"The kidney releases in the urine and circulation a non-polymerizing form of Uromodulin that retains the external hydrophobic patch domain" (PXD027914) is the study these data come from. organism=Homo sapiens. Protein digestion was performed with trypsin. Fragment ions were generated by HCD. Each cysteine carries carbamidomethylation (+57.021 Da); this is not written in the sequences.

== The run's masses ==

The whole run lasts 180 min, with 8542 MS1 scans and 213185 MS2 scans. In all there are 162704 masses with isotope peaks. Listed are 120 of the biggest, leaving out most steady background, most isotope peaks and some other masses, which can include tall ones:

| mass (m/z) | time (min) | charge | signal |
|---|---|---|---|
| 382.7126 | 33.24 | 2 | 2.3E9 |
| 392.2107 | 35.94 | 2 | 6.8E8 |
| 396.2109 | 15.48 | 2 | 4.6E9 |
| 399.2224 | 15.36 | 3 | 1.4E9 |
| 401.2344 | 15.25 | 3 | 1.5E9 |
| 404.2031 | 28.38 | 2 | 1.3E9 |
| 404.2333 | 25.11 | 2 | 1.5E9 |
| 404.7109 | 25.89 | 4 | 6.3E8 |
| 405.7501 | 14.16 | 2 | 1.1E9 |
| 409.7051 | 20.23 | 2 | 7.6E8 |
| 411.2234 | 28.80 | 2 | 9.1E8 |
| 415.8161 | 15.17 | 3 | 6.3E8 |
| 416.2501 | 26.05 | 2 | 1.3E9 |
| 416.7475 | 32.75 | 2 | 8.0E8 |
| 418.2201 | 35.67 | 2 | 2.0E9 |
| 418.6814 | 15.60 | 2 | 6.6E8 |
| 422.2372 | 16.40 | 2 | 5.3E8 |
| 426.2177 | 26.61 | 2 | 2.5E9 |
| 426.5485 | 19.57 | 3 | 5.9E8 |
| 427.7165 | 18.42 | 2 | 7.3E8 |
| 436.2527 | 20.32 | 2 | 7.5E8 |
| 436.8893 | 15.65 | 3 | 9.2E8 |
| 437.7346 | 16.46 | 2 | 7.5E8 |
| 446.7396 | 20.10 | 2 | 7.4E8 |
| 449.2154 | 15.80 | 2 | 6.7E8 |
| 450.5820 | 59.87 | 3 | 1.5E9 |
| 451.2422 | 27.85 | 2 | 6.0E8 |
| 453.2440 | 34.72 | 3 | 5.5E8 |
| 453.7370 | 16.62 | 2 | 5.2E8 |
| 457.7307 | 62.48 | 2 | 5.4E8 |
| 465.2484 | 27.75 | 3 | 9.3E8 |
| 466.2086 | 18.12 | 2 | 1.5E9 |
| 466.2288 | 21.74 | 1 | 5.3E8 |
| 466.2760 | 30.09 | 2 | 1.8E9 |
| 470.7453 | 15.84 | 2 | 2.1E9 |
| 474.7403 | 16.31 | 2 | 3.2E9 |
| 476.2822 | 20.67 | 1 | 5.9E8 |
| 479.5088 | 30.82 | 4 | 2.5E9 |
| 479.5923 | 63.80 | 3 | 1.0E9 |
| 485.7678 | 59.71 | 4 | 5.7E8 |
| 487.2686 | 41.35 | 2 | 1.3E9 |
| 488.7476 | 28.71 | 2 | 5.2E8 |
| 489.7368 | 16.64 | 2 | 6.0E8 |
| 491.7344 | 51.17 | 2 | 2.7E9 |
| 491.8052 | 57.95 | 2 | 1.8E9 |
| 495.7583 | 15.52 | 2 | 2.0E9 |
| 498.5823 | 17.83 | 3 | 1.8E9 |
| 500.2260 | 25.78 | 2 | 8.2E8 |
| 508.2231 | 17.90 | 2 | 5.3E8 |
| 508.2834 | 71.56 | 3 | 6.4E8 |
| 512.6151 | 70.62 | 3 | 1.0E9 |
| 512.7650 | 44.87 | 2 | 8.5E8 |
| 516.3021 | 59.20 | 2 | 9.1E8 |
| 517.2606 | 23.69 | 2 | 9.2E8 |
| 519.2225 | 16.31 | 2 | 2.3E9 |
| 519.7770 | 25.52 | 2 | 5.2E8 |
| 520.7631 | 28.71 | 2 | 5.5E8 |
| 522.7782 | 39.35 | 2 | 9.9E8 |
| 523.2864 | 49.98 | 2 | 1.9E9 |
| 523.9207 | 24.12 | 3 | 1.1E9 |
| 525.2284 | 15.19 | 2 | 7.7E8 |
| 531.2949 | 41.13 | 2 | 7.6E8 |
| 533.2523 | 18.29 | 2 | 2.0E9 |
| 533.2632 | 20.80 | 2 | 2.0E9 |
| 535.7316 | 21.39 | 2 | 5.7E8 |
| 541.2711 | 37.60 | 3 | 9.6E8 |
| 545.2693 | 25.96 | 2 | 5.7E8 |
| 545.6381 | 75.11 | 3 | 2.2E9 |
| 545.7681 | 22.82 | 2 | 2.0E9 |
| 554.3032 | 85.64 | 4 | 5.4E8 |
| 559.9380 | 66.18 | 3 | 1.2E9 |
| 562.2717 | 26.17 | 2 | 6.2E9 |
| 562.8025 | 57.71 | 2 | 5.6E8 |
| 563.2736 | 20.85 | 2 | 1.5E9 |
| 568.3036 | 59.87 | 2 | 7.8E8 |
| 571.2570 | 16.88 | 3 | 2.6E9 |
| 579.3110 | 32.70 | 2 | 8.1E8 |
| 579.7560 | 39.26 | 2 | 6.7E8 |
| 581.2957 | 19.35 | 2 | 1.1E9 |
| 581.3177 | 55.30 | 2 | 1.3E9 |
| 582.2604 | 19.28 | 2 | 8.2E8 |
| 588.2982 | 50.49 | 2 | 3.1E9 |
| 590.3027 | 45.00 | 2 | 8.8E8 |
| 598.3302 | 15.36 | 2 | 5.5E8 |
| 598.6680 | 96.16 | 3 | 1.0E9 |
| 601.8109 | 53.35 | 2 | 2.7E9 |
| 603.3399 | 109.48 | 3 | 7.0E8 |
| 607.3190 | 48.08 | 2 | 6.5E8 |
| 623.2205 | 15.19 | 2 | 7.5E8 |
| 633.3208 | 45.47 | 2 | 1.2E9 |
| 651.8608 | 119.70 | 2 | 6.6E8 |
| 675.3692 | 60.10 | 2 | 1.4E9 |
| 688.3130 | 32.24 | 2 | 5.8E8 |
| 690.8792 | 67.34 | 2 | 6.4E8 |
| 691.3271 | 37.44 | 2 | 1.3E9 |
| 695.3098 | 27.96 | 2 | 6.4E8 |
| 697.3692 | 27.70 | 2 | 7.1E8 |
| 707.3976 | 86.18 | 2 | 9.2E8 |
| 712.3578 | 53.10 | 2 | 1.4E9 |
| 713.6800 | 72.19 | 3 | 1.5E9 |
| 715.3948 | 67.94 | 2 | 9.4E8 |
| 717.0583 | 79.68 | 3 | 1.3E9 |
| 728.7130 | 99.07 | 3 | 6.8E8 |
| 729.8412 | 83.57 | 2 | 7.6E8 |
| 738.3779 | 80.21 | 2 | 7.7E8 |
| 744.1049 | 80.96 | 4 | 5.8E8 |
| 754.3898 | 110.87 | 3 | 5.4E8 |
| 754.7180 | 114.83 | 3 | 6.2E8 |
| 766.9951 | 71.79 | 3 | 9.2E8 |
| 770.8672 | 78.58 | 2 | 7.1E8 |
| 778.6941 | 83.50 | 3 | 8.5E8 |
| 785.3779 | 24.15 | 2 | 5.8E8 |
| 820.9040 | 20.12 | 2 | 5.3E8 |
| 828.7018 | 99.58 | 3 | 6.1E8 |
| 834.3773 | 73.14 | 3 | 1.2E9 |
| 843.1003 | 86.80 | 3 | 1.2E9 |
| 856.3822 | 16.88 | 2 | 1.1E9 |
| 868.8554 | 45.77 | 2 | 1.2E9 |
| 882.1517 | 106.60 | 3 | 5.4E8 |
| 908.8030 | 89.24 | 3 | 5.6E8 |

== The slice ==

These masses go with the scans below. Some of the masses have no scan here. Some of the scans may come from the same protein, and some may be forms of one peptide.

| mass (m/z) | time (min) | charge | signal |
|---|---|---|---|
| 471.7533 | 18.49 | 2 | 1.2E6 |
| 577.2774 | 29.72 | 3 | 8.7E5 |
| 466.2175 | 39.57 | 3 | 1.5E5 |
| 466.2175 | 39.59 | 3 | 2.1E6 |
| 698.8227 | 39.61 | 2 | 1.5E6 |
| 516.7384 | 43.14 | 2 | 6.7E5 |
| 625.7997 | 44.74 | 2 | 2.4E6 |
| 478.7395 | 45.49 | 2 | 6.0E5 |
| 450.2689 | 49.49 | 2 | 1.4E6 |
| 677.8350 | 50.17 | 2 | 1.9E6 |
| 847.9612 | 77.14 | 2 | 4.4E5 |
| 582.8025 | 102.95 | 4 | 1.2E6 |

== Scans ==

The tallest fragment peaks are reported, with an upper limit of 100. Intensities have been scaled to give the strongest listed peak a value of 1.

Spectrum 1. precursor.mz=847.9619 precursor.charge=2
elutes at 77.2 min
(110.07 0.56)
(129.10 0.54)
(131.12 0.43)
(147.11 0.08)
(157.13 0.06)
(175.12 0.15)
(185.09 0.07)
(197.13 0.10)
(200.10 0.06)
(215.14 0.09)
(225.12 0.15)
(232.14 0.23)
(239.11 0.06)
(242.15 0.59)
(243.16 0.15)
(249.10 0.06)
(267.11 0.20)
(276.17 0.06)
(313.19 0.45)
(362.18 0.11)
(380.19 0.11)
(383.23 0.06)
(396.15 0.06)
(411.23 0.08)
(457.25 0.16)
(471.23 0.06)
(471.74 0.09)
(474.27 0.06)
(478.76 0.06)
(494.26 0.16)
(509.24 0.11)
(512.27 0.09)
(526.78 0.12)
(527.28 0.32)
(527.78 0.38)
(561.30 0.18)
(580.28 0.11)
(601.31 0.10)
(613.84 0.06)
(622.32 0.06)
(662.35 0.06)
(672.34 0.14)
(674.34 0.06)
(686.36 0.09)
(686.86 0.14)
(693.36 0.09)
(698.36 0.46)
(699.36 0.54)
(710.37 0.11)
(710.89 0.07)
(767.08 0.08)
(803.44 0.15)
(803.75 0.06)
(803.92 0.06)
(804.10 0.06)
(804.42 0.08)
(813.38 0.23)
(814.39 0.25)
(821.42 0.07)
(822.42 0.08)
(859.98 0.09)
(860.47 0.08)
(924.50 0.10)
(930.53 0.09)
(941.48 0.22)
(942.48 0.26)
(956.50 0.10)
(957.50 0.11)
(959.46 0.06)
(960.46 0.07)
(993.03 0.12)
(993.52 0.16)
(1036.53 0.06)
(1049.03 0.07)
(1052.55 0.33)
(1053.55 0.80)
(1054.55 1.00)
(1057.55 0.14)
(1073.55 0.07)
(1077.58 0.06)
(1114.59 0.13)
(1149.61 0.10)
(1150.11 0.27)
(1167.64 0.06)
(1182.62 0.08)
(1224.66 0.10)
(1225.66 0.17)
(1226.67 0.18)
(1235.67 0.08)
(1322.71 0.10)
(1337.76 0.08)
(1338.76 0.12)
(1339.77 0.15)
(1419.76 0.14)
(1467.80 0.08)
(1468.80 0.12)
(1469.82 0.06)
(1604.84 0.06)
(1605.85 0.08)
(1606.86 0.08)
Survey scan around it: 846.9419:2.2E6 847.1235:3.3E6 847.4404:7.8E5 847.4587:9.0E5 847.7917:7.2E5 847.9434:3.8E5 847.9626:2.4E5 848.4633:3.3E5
Possible identities:
1. KFPSGTFEQVSQLVK	fairly confident
Identified fragments: 129.10 -> y1-H2O+, 457.25 -> y8-NH3++, 1419.76 -> y13+, 710.37 -> y13++, 601.31 -> b6-NH3+, 1322.71 -> y12+, 930.53 -> y8+, 147.11 -> y1+, 1235.67 -> y11+, 276.17 -> b2+, 1077.58 -> y9+
Apparently also in the isolation window: LQAIEHELHELGLLKDHSLEGR [z=3] - 175.12 -> y1+, 232.14 -> y2+, 242.15 -> b2+, 313.19 -> b3+, 474.27 -> y4+, 561.30 -> y5+, 698.36 -> y6+, 813.38 -> y7+, 821.42 -> b7+, 941.48 -> y8+, 1337.76 -> y12+

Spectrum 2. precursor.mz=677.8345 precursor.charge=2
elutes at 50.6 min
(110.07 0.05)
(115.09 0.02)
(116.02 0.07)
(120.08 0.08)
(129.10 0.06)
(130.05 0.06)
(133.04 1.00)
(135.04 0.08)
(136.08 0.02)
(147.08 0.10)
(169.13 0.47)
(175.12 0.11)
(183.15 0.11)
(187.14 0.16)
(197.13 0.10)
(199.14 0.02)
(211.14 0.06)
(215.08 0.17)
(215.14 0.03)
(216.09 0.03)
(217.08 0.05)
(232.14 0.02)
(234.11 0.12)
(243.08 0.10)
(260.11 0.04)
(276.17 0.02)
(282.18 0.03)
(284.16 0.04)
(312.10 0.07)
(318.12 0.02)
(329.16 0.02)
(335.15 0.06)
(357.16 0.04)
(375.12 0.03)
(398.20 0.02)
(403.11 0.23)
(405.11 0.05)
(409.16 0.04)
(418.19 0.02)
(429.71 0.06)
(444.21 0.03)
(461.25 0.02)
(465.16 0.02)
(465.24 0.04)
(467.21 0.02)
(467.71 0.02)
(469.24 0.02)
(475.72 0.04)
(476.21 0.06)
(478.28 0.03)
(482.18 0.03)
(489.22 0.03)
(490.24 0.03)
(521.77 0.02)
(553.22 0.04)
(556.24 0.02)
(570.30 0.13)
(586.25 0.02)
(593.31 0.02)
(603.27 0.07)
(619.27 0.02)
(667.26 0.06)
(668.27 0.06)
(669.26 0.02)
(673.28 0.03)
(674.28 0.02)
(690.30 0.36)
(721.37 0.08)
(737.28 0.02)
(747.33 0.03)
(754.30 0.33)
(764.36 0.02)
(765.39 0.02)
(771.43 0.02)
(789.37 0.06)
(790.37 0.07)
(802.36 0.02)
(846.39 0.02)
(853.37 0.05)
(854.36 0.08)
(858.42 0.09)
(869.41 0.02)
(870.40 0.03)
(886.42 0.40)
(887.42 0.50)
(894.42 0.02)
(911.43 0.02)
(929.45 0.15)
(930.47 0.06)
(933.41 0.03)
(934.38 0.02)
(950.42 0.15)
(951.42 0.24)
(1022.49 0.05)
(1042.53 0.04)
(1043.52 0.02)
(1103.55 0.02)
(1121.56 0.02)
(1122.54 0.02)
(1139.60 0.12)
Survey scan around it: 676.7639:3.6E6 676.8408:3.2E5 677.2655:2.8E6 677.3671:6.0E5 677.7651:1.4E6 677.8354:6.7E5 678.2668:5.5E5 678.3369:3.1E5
Possible identities:
1. KFPSGTFEQVSQ	leaning
Identified fragments: 234.11 -> y2+, 147.08 -> y1+, 120.08 -> imm. F, 130.05 -> y1-NH3+, 1022.49 -> b9+, 217.08 -> y2-NH3+, 444.21 -> y4-NH3+, 765.39 -> b7+, 1103.55 -> b10-H2O+, 1121.56 -> b10+, 276.17 -> b2+

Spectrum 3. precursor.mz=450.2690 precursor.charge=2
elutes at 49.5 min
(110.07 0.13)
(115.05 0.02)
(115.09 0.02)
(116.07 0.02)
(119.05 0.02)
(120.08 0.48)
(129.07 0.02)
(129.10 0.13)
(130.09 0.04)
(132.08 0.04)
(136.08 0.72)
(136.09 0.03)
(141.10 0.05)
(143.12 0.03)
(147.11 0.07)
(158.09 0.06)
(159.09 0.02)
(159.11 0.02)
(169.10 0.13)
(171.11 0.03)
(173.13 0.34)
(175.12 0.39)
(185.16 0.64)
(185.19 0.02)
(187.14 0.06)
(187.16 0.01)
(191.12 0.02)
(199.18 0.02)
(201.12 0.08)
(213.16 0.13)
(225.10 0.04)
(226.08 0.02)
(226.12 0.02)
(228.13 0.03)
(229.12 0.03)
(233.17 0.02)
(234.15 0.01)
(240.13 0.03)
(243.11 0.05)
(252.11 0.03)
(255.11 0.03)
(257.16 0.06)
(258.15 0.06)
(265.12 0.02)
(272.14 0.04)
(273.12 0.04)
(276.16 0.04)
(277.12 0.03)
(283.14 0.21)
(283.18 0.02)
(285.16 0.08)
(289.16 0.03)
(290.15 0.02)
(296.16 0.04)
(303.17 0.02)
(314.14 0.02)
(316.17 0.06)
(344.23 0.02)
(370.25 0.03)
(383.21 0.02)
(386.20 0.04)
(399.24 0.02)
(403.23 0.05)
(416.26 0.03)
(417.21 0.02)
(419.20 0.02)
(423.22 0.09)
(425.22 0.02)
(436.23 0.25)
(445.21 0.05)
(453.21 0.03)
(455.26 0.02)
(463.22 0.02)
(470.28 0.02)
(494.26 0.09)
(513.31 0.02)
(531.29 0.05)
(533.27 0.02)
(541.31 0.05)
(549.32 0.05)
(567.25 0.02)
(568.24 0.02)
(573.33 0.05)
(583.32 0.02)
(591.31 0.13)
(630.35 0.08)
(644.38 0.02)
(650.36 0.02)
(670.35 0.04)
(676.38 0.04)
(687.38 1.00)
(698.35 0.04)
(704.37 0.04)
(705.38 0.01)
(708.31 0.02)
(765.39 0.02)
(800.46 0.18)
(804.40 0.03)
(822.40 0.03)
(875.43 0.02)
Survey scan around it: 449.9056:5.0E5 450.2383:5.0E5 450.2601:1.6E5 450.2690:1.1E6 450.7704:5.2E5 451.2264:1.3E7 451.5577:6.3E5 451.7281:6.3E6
Possible identities:
1. VLGGGILDR	confident
Identified fragments: 687.38 -> y7+, 185.16 -> a2+, 175.12 -> y1+, 800.46 -> y8+, 213.16 -> b2+, 630.35 -> y6+, 285.16 -> internal LGGG, 158.09 -> y1-NH3+, 403.23 -> y3+, 573.33 -> y5+, 272.14 -> y2-H2O+, 386.20 -> y3-NH3+, 670.35 -> y7-NH3+, 273.12 -> y2-NH3+, 228.13 -> internal LGG, 290.15 -> y2+

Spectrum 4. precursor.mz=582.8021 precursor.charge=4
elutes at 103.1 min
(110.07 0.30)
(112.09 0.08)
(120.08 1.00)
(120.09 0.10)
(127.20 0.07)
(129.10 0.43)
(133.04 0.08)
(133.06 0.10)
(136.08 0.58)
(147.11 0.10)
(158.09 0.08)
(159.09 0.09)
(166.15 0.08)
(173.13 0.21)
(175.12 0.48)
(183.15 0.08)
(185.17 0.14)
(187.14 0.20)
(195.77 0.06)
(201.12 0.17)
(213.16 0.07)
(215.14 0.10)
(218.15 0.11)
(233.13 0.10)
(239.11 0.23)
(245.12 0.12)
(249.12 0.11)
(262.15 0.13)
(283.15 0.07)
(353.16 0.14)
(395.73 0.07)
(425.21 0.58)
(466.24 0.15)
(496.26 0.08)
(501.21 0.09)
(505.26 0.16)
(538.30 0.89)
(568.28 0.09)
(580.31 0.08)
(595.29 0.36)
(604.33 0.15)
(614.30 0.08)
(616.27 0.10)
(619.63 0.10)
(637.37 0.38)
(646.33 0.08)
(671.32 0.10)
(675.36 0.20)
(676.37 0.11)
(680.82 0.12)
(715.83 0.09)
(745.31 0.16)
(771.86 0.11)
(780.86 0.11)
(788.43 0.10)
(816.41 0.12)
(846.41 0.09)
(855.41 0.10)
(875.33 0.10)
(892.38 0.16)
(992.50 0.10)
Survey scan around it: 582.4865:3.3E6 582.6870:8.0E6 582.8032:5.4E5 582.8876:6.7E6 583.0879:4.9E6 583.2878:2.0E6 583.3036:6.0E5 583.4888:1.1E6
Possible identities:
1. EFSHLGKEDFTSLSLVLYSR	fairly confident
Identified fragments: 120.08 -> imm. F, 538.30 -> y4+, 136.08 -> imm. Y, 425.21 -> y3+, 175.12 -> y1+, 637.37 -> y5+, 110.07 -> imm. H, 173.13 -> internal SL-CO, 201.12 -> internal SL, 185.17 -> internal LV-CO, 262.15 -> y2+, 680.82 -> b12-H2O++, 245.12 -> y2-NH3+, 249.12 -> a2+, 780.86 -> b14-H2O++, 671.32 -> b6+, 846.41 -> b15++, 501.21 -> b4+, 158.09 -> y1-NH3+, 614.30 -> b5+, 112.09 -> imm. R-NH3, 213.16 -> internal LV

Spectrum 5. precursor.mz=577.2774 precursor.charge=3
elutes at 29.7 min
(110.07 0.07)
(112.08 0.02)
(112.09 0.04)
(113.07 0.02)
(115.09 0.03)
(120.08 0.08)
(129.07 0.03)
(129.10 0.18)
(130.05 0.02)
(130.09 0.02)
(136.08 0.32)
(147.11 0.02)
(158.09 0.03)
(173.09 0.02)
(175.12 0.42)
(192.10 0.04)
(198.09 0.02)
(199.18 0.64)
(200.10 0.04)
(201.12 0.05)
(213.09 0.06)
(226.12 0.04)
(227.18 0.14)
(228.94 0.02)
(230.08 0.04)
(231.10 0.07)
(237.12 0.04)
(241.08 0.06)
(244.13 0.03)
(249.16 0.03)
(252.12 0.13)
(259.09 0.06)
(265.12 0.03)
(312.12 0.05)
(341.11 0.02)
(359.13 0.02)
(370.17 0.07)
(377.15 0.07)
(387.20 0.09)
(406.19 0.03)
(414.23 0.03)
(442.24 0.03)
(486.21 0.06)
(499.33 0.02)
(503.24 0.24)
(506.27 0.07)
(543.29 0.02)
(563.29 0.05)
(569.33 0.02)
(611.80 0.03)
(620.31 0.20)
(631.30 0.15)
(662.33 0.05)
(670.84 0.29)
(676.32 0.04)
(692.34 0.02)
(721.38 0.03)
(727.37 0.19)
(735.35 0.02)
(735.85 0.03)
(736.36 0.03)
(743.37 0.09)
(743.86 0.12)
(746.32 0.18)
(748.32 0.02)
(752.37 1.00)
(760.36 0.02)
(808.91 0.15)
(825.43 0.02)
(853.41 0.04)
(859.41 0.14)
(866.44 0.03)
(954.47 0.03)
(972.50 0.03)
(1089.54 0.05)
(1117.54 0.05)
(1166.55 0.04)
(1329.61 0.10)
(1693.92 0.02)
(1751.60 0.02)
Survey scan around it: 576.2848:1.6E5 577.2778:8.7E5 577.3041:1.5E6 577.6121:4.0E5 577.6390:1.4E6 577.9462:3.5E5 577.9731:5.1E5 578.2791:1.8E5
Possible identities:
1. EEAQGDKIIDGAPCAR	confident
Identified fragments: 175.12 -> y1+, 503.24 -> y4+, 727.37 -> y14-H2O++, 746.32 -> y7+, 631.30 -> y6+, 859.41 -> y8+, 252.12 -> y4++, 231.10 -> a2+, 486.21 -> y4-NH3+, 259.09 -> b2+, 241.08 -> b2-H2O+, 312.12 -> b3-H2O+, 853.41 -> b8-H2O+, 226.12 -> internal GAP, 112.09 -> imm. R-NH3, 158.09 -> y1-NH3+, 736.36 -> y14++, 972.50 -> y9+, 414.23 -> internal GDKI, 406.19 -> y3+, 954.47 -> y9-H2O+, 692.34 -> y13-NH3++

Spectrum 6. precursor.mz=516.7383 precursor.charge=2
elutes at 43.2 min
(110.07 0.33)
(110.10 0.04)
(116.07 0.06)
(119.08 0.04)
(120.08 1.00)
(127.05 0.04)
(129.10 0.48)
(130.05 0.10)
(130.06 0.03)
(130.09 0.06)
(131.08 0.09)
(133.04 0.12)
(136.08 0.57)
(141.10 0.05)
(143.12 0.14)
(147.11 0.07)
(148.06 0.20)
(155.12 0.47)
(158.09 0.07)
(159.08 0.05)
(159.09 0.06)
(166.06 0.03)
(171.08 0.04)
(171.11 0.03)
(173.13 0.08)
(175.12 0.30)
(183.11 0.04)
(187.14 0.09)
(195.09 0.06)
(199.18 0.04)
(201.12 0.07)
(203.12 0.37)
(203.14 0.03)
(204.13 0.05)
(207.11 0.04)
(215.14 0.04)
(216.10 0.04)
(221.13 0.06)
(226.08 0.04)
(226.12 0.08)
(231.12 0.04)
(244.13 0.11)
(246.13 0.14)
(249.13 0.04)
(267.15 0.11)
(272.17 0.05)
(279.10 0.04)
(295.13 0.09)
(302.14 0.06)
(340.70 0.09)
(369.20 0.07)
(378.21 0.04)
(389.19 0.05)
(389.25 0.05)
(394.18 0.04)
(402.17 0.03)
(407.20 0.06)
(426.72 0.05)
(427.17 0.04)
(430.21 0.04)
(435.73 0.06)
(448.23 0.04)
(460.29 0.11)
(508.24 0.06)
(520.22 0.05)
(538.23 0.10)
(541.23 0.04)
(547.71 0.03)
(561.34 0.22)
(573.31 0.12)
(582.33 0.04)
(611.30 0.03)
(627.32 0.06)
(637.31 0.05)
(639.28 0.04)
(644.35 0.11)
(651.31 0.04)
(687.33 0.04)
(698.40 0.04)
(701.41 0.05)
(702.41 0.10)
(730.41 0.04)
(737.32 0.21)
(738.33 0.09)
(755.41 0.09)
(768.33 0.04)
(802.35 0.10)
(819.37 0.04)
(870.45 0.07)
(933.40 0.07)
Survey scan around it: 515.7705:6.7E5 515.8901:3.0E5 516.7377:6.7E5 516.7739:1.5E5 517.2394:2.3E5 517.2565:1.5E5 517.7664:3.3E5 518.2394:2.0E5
Possible identities:
1. VMDKYTFE	leaning
Identified fragments: 120.08 -> imm. F, 136.08 -> imm. Y, 203.12 -> a2+, 148.06 -> y1+, 538.23 -> internal MDKY, 130.05 -> y1-H2O+, 802.35 -> y6+, 738.33 -> b6+, 295.13 -> y2+, 933.40 -> y7+, 508.24 -> internal DKYT, 407.20 -> internal DKY, 637.31 -> b5+, 231.12 -> b2+, 687.33 -> y5+, 541.23 -> y4-H2O+

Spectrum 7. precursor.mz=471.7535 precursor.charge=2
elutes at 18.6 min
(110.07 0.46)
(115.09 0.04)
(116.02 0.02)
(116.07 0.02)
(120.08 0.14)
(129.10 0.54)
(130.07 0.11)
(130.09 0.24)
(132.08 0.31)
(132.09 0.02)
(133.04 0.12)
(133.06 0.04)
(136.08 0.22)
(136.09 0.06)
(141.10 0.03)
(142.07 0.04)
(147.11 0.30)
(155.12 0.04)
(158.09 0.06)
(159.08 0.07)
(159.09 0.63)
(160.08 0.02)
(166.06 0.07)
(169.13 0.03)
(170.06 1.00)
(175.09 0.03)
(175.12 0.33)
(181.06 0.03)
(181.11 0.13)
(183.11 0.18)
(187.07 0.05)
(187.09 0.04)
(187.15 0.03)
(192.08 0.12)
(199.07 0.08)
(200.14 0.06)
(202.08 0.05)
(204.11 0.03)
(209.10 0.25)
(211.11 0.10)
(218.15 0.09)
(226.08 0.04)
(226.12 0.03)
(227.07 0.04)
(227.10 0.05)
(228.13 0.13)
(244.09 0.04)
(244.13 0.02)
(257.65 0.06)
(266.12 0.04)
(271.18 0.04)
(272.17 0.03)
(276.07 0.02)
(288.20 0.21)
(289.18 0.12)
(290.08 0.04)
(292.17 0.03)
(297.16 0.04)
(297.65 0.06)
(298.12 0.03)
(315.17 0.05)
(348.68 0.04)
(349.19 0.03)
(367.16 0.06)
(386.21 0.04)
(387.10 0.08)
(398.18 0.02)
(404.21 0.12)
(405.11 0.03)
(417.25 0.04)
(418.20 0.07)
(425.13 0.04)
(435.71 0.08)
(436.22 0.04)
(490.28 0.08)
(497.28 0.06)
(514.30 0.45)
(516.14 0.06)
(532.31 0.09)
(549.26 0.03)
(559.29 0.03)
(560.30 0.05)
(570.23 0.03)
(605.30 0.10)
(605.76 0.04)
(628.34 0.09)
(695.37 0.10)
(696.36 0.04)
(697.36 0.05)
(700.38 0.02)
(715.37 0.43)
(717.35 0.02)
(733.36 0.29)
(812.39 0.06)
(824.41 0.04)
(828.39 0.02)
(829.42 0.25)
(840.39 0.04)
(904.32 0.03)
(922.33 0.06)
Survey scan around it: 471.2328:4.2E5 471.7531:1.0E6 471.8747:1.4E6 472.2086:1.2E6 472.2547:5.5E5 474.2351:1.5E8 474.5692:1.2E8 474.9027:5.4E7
Possible identities:
1. LNSNPELR	confident
Identified fragments: 514.30 -> y4+, 715.37 -> y6+, 175.12 -> y1+, 829.42 -> y7+, 288.20 -> y2+, 228.13 -> b2+, 211.11 -> b2-NH3+, 628.34 -> y5+, 812.39 -> y7-NH3+, 200.14 -> a2+, 257.65 -> y4++, 158.09 -> y1-NH3+, 497.28 -> y4-NH3+, 315.17 -> b3+, 697.36 -> y6-H2O+, 271.18 -> y2-NH3+, 417.25 -> y3+, 297.16 -> b3-H2O+, 349.19 -> y6-H2O++

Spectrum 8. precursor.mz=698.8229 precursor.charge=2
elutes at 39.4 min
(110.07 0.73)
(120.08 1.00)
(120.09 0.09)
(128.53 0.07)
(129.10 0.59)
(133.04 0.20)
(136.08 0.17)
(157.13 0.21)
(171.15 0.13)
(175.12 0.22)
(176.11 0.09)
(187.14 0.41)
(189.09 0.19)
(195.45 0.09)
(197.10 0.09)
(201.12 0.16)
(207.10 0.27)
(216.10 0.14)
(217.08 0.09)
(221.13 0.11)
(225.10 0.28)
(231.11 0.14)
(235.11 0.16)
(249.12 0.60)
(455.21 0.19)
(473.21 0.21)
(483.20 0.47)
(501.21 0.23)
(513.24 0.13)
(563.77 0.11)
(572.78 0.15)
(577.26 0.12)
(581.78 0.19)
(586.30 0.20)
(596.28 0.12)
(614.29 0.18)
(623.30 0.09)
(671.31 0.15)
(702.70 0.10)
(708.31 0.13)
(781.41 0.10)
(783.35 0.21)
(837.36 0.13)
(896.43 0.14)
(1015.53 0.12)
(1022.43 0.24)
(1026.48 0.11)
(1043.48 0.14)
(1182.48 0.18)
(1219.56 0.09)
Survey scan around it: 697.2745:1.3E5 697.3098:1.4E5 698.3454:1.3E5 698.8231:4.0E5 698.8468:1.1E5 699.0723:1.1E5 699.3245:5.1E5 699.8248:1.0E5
Against scan 4, this peptide measures about 931.55 Da lighter. The peaks in common include scan 4's b4+, b5+ and b6+.
Possible identities:
1. EFSHLGKEDFTS	fairly confident
Identified fragments: 120.08 -> imm. F, 110.07 -> imm. H, 249.12 -> a2+, 483.20 -> b4-H2O+, 225.10 -> internal SH, 207.10 -> y2+, 501.21 -> b4+, 473.21 -> a4+, 783.35 -> y7+, 586.30 -> a5+, 189.09 -> y2-H2O+, 614.29 -> b5+, 235.11 -> internal FS, 671.31 -> b6+, 1043.48 -> b9+, 708.31 -> y6-H2O+, 513.24 -> b9-H2O++, 596.28 -> b5-H2O+, 781.41 -> b7-H2O+, 197.10 -> internal SH-CO

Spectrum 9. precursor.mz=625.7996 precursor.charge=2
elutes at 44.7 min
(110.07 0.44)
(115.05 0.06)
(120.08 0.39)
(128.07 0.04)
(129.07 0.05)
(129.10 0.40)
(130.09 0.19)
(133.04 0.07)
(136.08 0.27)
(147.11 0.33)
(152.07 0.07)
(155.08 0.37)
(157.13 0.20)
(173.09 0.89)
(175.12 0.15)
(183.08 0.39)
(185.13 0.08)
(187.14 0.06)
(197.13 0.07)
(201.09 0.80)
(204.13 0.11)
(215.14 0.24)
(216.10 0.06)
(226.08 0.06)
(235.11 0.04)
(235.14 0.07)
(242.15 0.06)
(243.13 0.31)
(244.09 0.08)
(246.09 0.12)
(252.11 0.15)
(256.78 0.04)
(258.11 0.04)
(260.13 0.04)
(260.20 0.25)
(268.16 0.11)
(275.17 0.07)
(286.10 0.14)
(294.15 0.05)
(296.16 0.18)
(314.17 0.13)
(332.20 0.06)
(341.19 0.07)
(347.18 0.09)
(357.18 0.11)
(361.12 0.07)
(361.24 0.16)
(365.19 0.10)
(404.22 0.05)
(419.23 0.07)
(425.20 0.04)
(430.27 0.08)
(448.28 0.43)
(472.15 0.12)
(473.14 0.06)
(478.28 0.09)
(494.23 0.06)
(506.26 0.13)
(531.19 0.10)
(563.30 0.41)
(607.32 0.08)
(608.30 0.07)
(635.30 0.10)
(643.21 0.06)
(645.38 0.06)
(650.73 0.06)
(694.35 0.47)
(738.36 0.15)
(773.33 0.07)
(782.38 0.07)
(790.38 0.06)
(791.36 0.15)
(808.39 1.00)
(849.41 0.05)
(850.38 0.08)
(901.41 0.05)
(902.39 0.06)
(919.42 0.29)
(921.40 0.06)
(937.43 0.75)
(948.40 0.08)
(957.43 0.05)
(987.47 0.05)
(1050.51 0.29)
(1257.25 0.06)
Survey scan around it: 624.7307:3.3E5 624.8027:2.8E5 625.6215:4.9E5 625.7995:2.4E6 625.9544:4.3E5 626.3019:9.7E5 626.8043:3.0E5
Possible identities:
1. EALENMN(+0.98)STLK	confident
Identified fragments: 808.39 -> y7+, 173.09 -> a2+, 201.09 -> b2+, 937.43 -> y8+, 694.35 -> y6+, 448.28 -> y4+, 563.30 -> y5+, 129.10 -> y1-H2O+, 183.08 -> b2-H2O+, 147.11 -> y1+, 243.13 -> internal LE, 919.42 -> y8-H2O+, 1050.51 -> y9+, 260.20 -> y2+, 215.14 -> internal TL, 157.13 -> internal AL-CO, 130.09 -> y1-NH3+, 296.16 -> b3-H2O+, 361.24 -> y3+, 791.36 -> y7-NH3+, 314.17 -> b3+, 246.09 -> internal NM, 357.18 -> internal LEN, 244.09 -> internal EN, 185.13 -> internal AL, 430.27 -> y4-H2O+, 361.12 -> internal NMN(+0.98), 197.13 -> internal TL-H2O, 226.08 -> internal EN-H2O, 216.10 -> internal EN-CO, 790.38 -> y7-H2O+, 187.14 -> internal TL-CO

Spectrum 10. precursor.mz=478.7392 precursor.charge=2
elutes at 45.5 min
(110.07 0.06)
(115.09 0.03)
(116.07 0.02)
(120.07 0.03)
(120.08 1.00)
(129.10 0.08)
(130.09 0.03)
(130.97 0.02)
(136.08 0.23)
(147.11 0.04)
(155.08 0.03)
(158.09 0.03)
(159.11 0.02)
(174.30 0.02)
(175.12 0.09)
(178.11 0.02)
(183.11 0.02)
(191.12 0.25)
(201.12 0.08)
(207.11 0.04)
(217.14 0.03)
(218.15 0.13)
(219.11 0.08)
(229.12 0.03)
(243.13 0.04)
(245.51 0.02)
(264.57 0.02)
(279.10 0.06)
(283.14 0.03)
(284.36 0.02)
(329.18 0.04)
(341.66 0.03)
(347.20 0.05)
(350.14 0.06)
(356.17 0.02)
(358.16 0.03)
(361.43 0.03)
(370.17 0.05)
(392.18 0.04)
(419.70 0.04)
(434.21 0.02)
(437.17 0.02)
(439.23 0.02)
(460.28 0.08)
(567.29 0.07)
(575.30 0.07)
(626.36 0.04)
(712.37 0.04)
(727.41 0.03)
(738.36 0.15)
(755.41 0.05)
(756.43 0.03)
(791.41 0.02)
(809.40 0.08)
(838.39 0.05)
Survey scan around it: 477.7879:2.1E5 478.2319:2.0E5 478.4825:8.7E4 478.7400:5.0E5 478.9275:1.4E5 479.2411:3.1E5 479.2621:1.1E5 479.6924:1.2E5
Possible identities:
1. FAYDLEAK	confident
Identified fragments: 120.08 -> imm. F, 191.12 -> a2+, 136.08 -> imm. Y, 738.36 -> y6+, 218.15 -> y2+, 201.12 -> y2-NH3+, 809.40 -> y7+, 129.10 -> y1-H2O+, 460.28 -> y4+, 219.11 -> b2+, 575.30 -> y5+, 350.14 -> internal AYD, 279.10 -> internal YD, 347.20 -> y3+, 329.18 -> y3-H2O+, 147.11 -> y1+, 392.18 -> internal YDL, 243.13 -> internal LE, 130.09 -> y1-NH3+, 358.16 -> internal DLE, 229.12 -> internal DL

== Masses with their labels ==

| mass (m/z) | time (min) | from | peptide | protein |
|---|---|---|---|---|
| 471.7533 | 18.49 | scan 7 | LNSNPELR | PROM1 |
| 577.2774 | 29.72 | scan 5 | EEAQGDKIIDGAPCAR | KLK7 |
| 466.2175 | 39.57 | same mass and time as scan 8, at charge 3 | EFSHLGKEDFTS | GC |
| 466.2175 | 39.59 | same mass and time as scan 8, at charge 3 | EFSHLGKEDFTS | GC |
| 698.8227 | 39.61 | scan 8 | EFSHLGKEDFTS | GC |
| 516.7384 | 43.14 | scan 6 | VMDKYTFE (uncertain) | GC, if the peptide is right |
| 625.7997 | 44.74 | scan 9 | EALENMN(+0.98)STLK | PROM1 |
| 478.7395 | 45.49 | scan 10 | FAYDLEAK | PROM1 |
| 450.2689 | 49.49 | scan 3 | VLGGGILDR | PROM1 |
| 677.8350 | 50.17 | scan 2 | KFPSGTFEQVSQ (uncertain) | GC, if the peptide is right |
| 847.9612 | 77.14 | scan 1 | KFPSGTFEQVSQLVK | GC |
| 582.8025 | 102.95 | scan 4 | EFSHLGKEDFTSLSLVLYSR | GC |

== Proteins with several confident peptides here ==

- Scans 1, 4 and 8: 3 peptides of Vitamin D-binding protein (GC, P02774). These scans cover residues 31-65 of its 474 residues. Scans 2 and 6 may belong here too.
- Scans 3, 7, 9 and 10: 4 peptides of Prominin-1 (PROM1, O43490). These scans cover residues 236-244, 268-278, 326-333 and 650-657 of its 865 residues.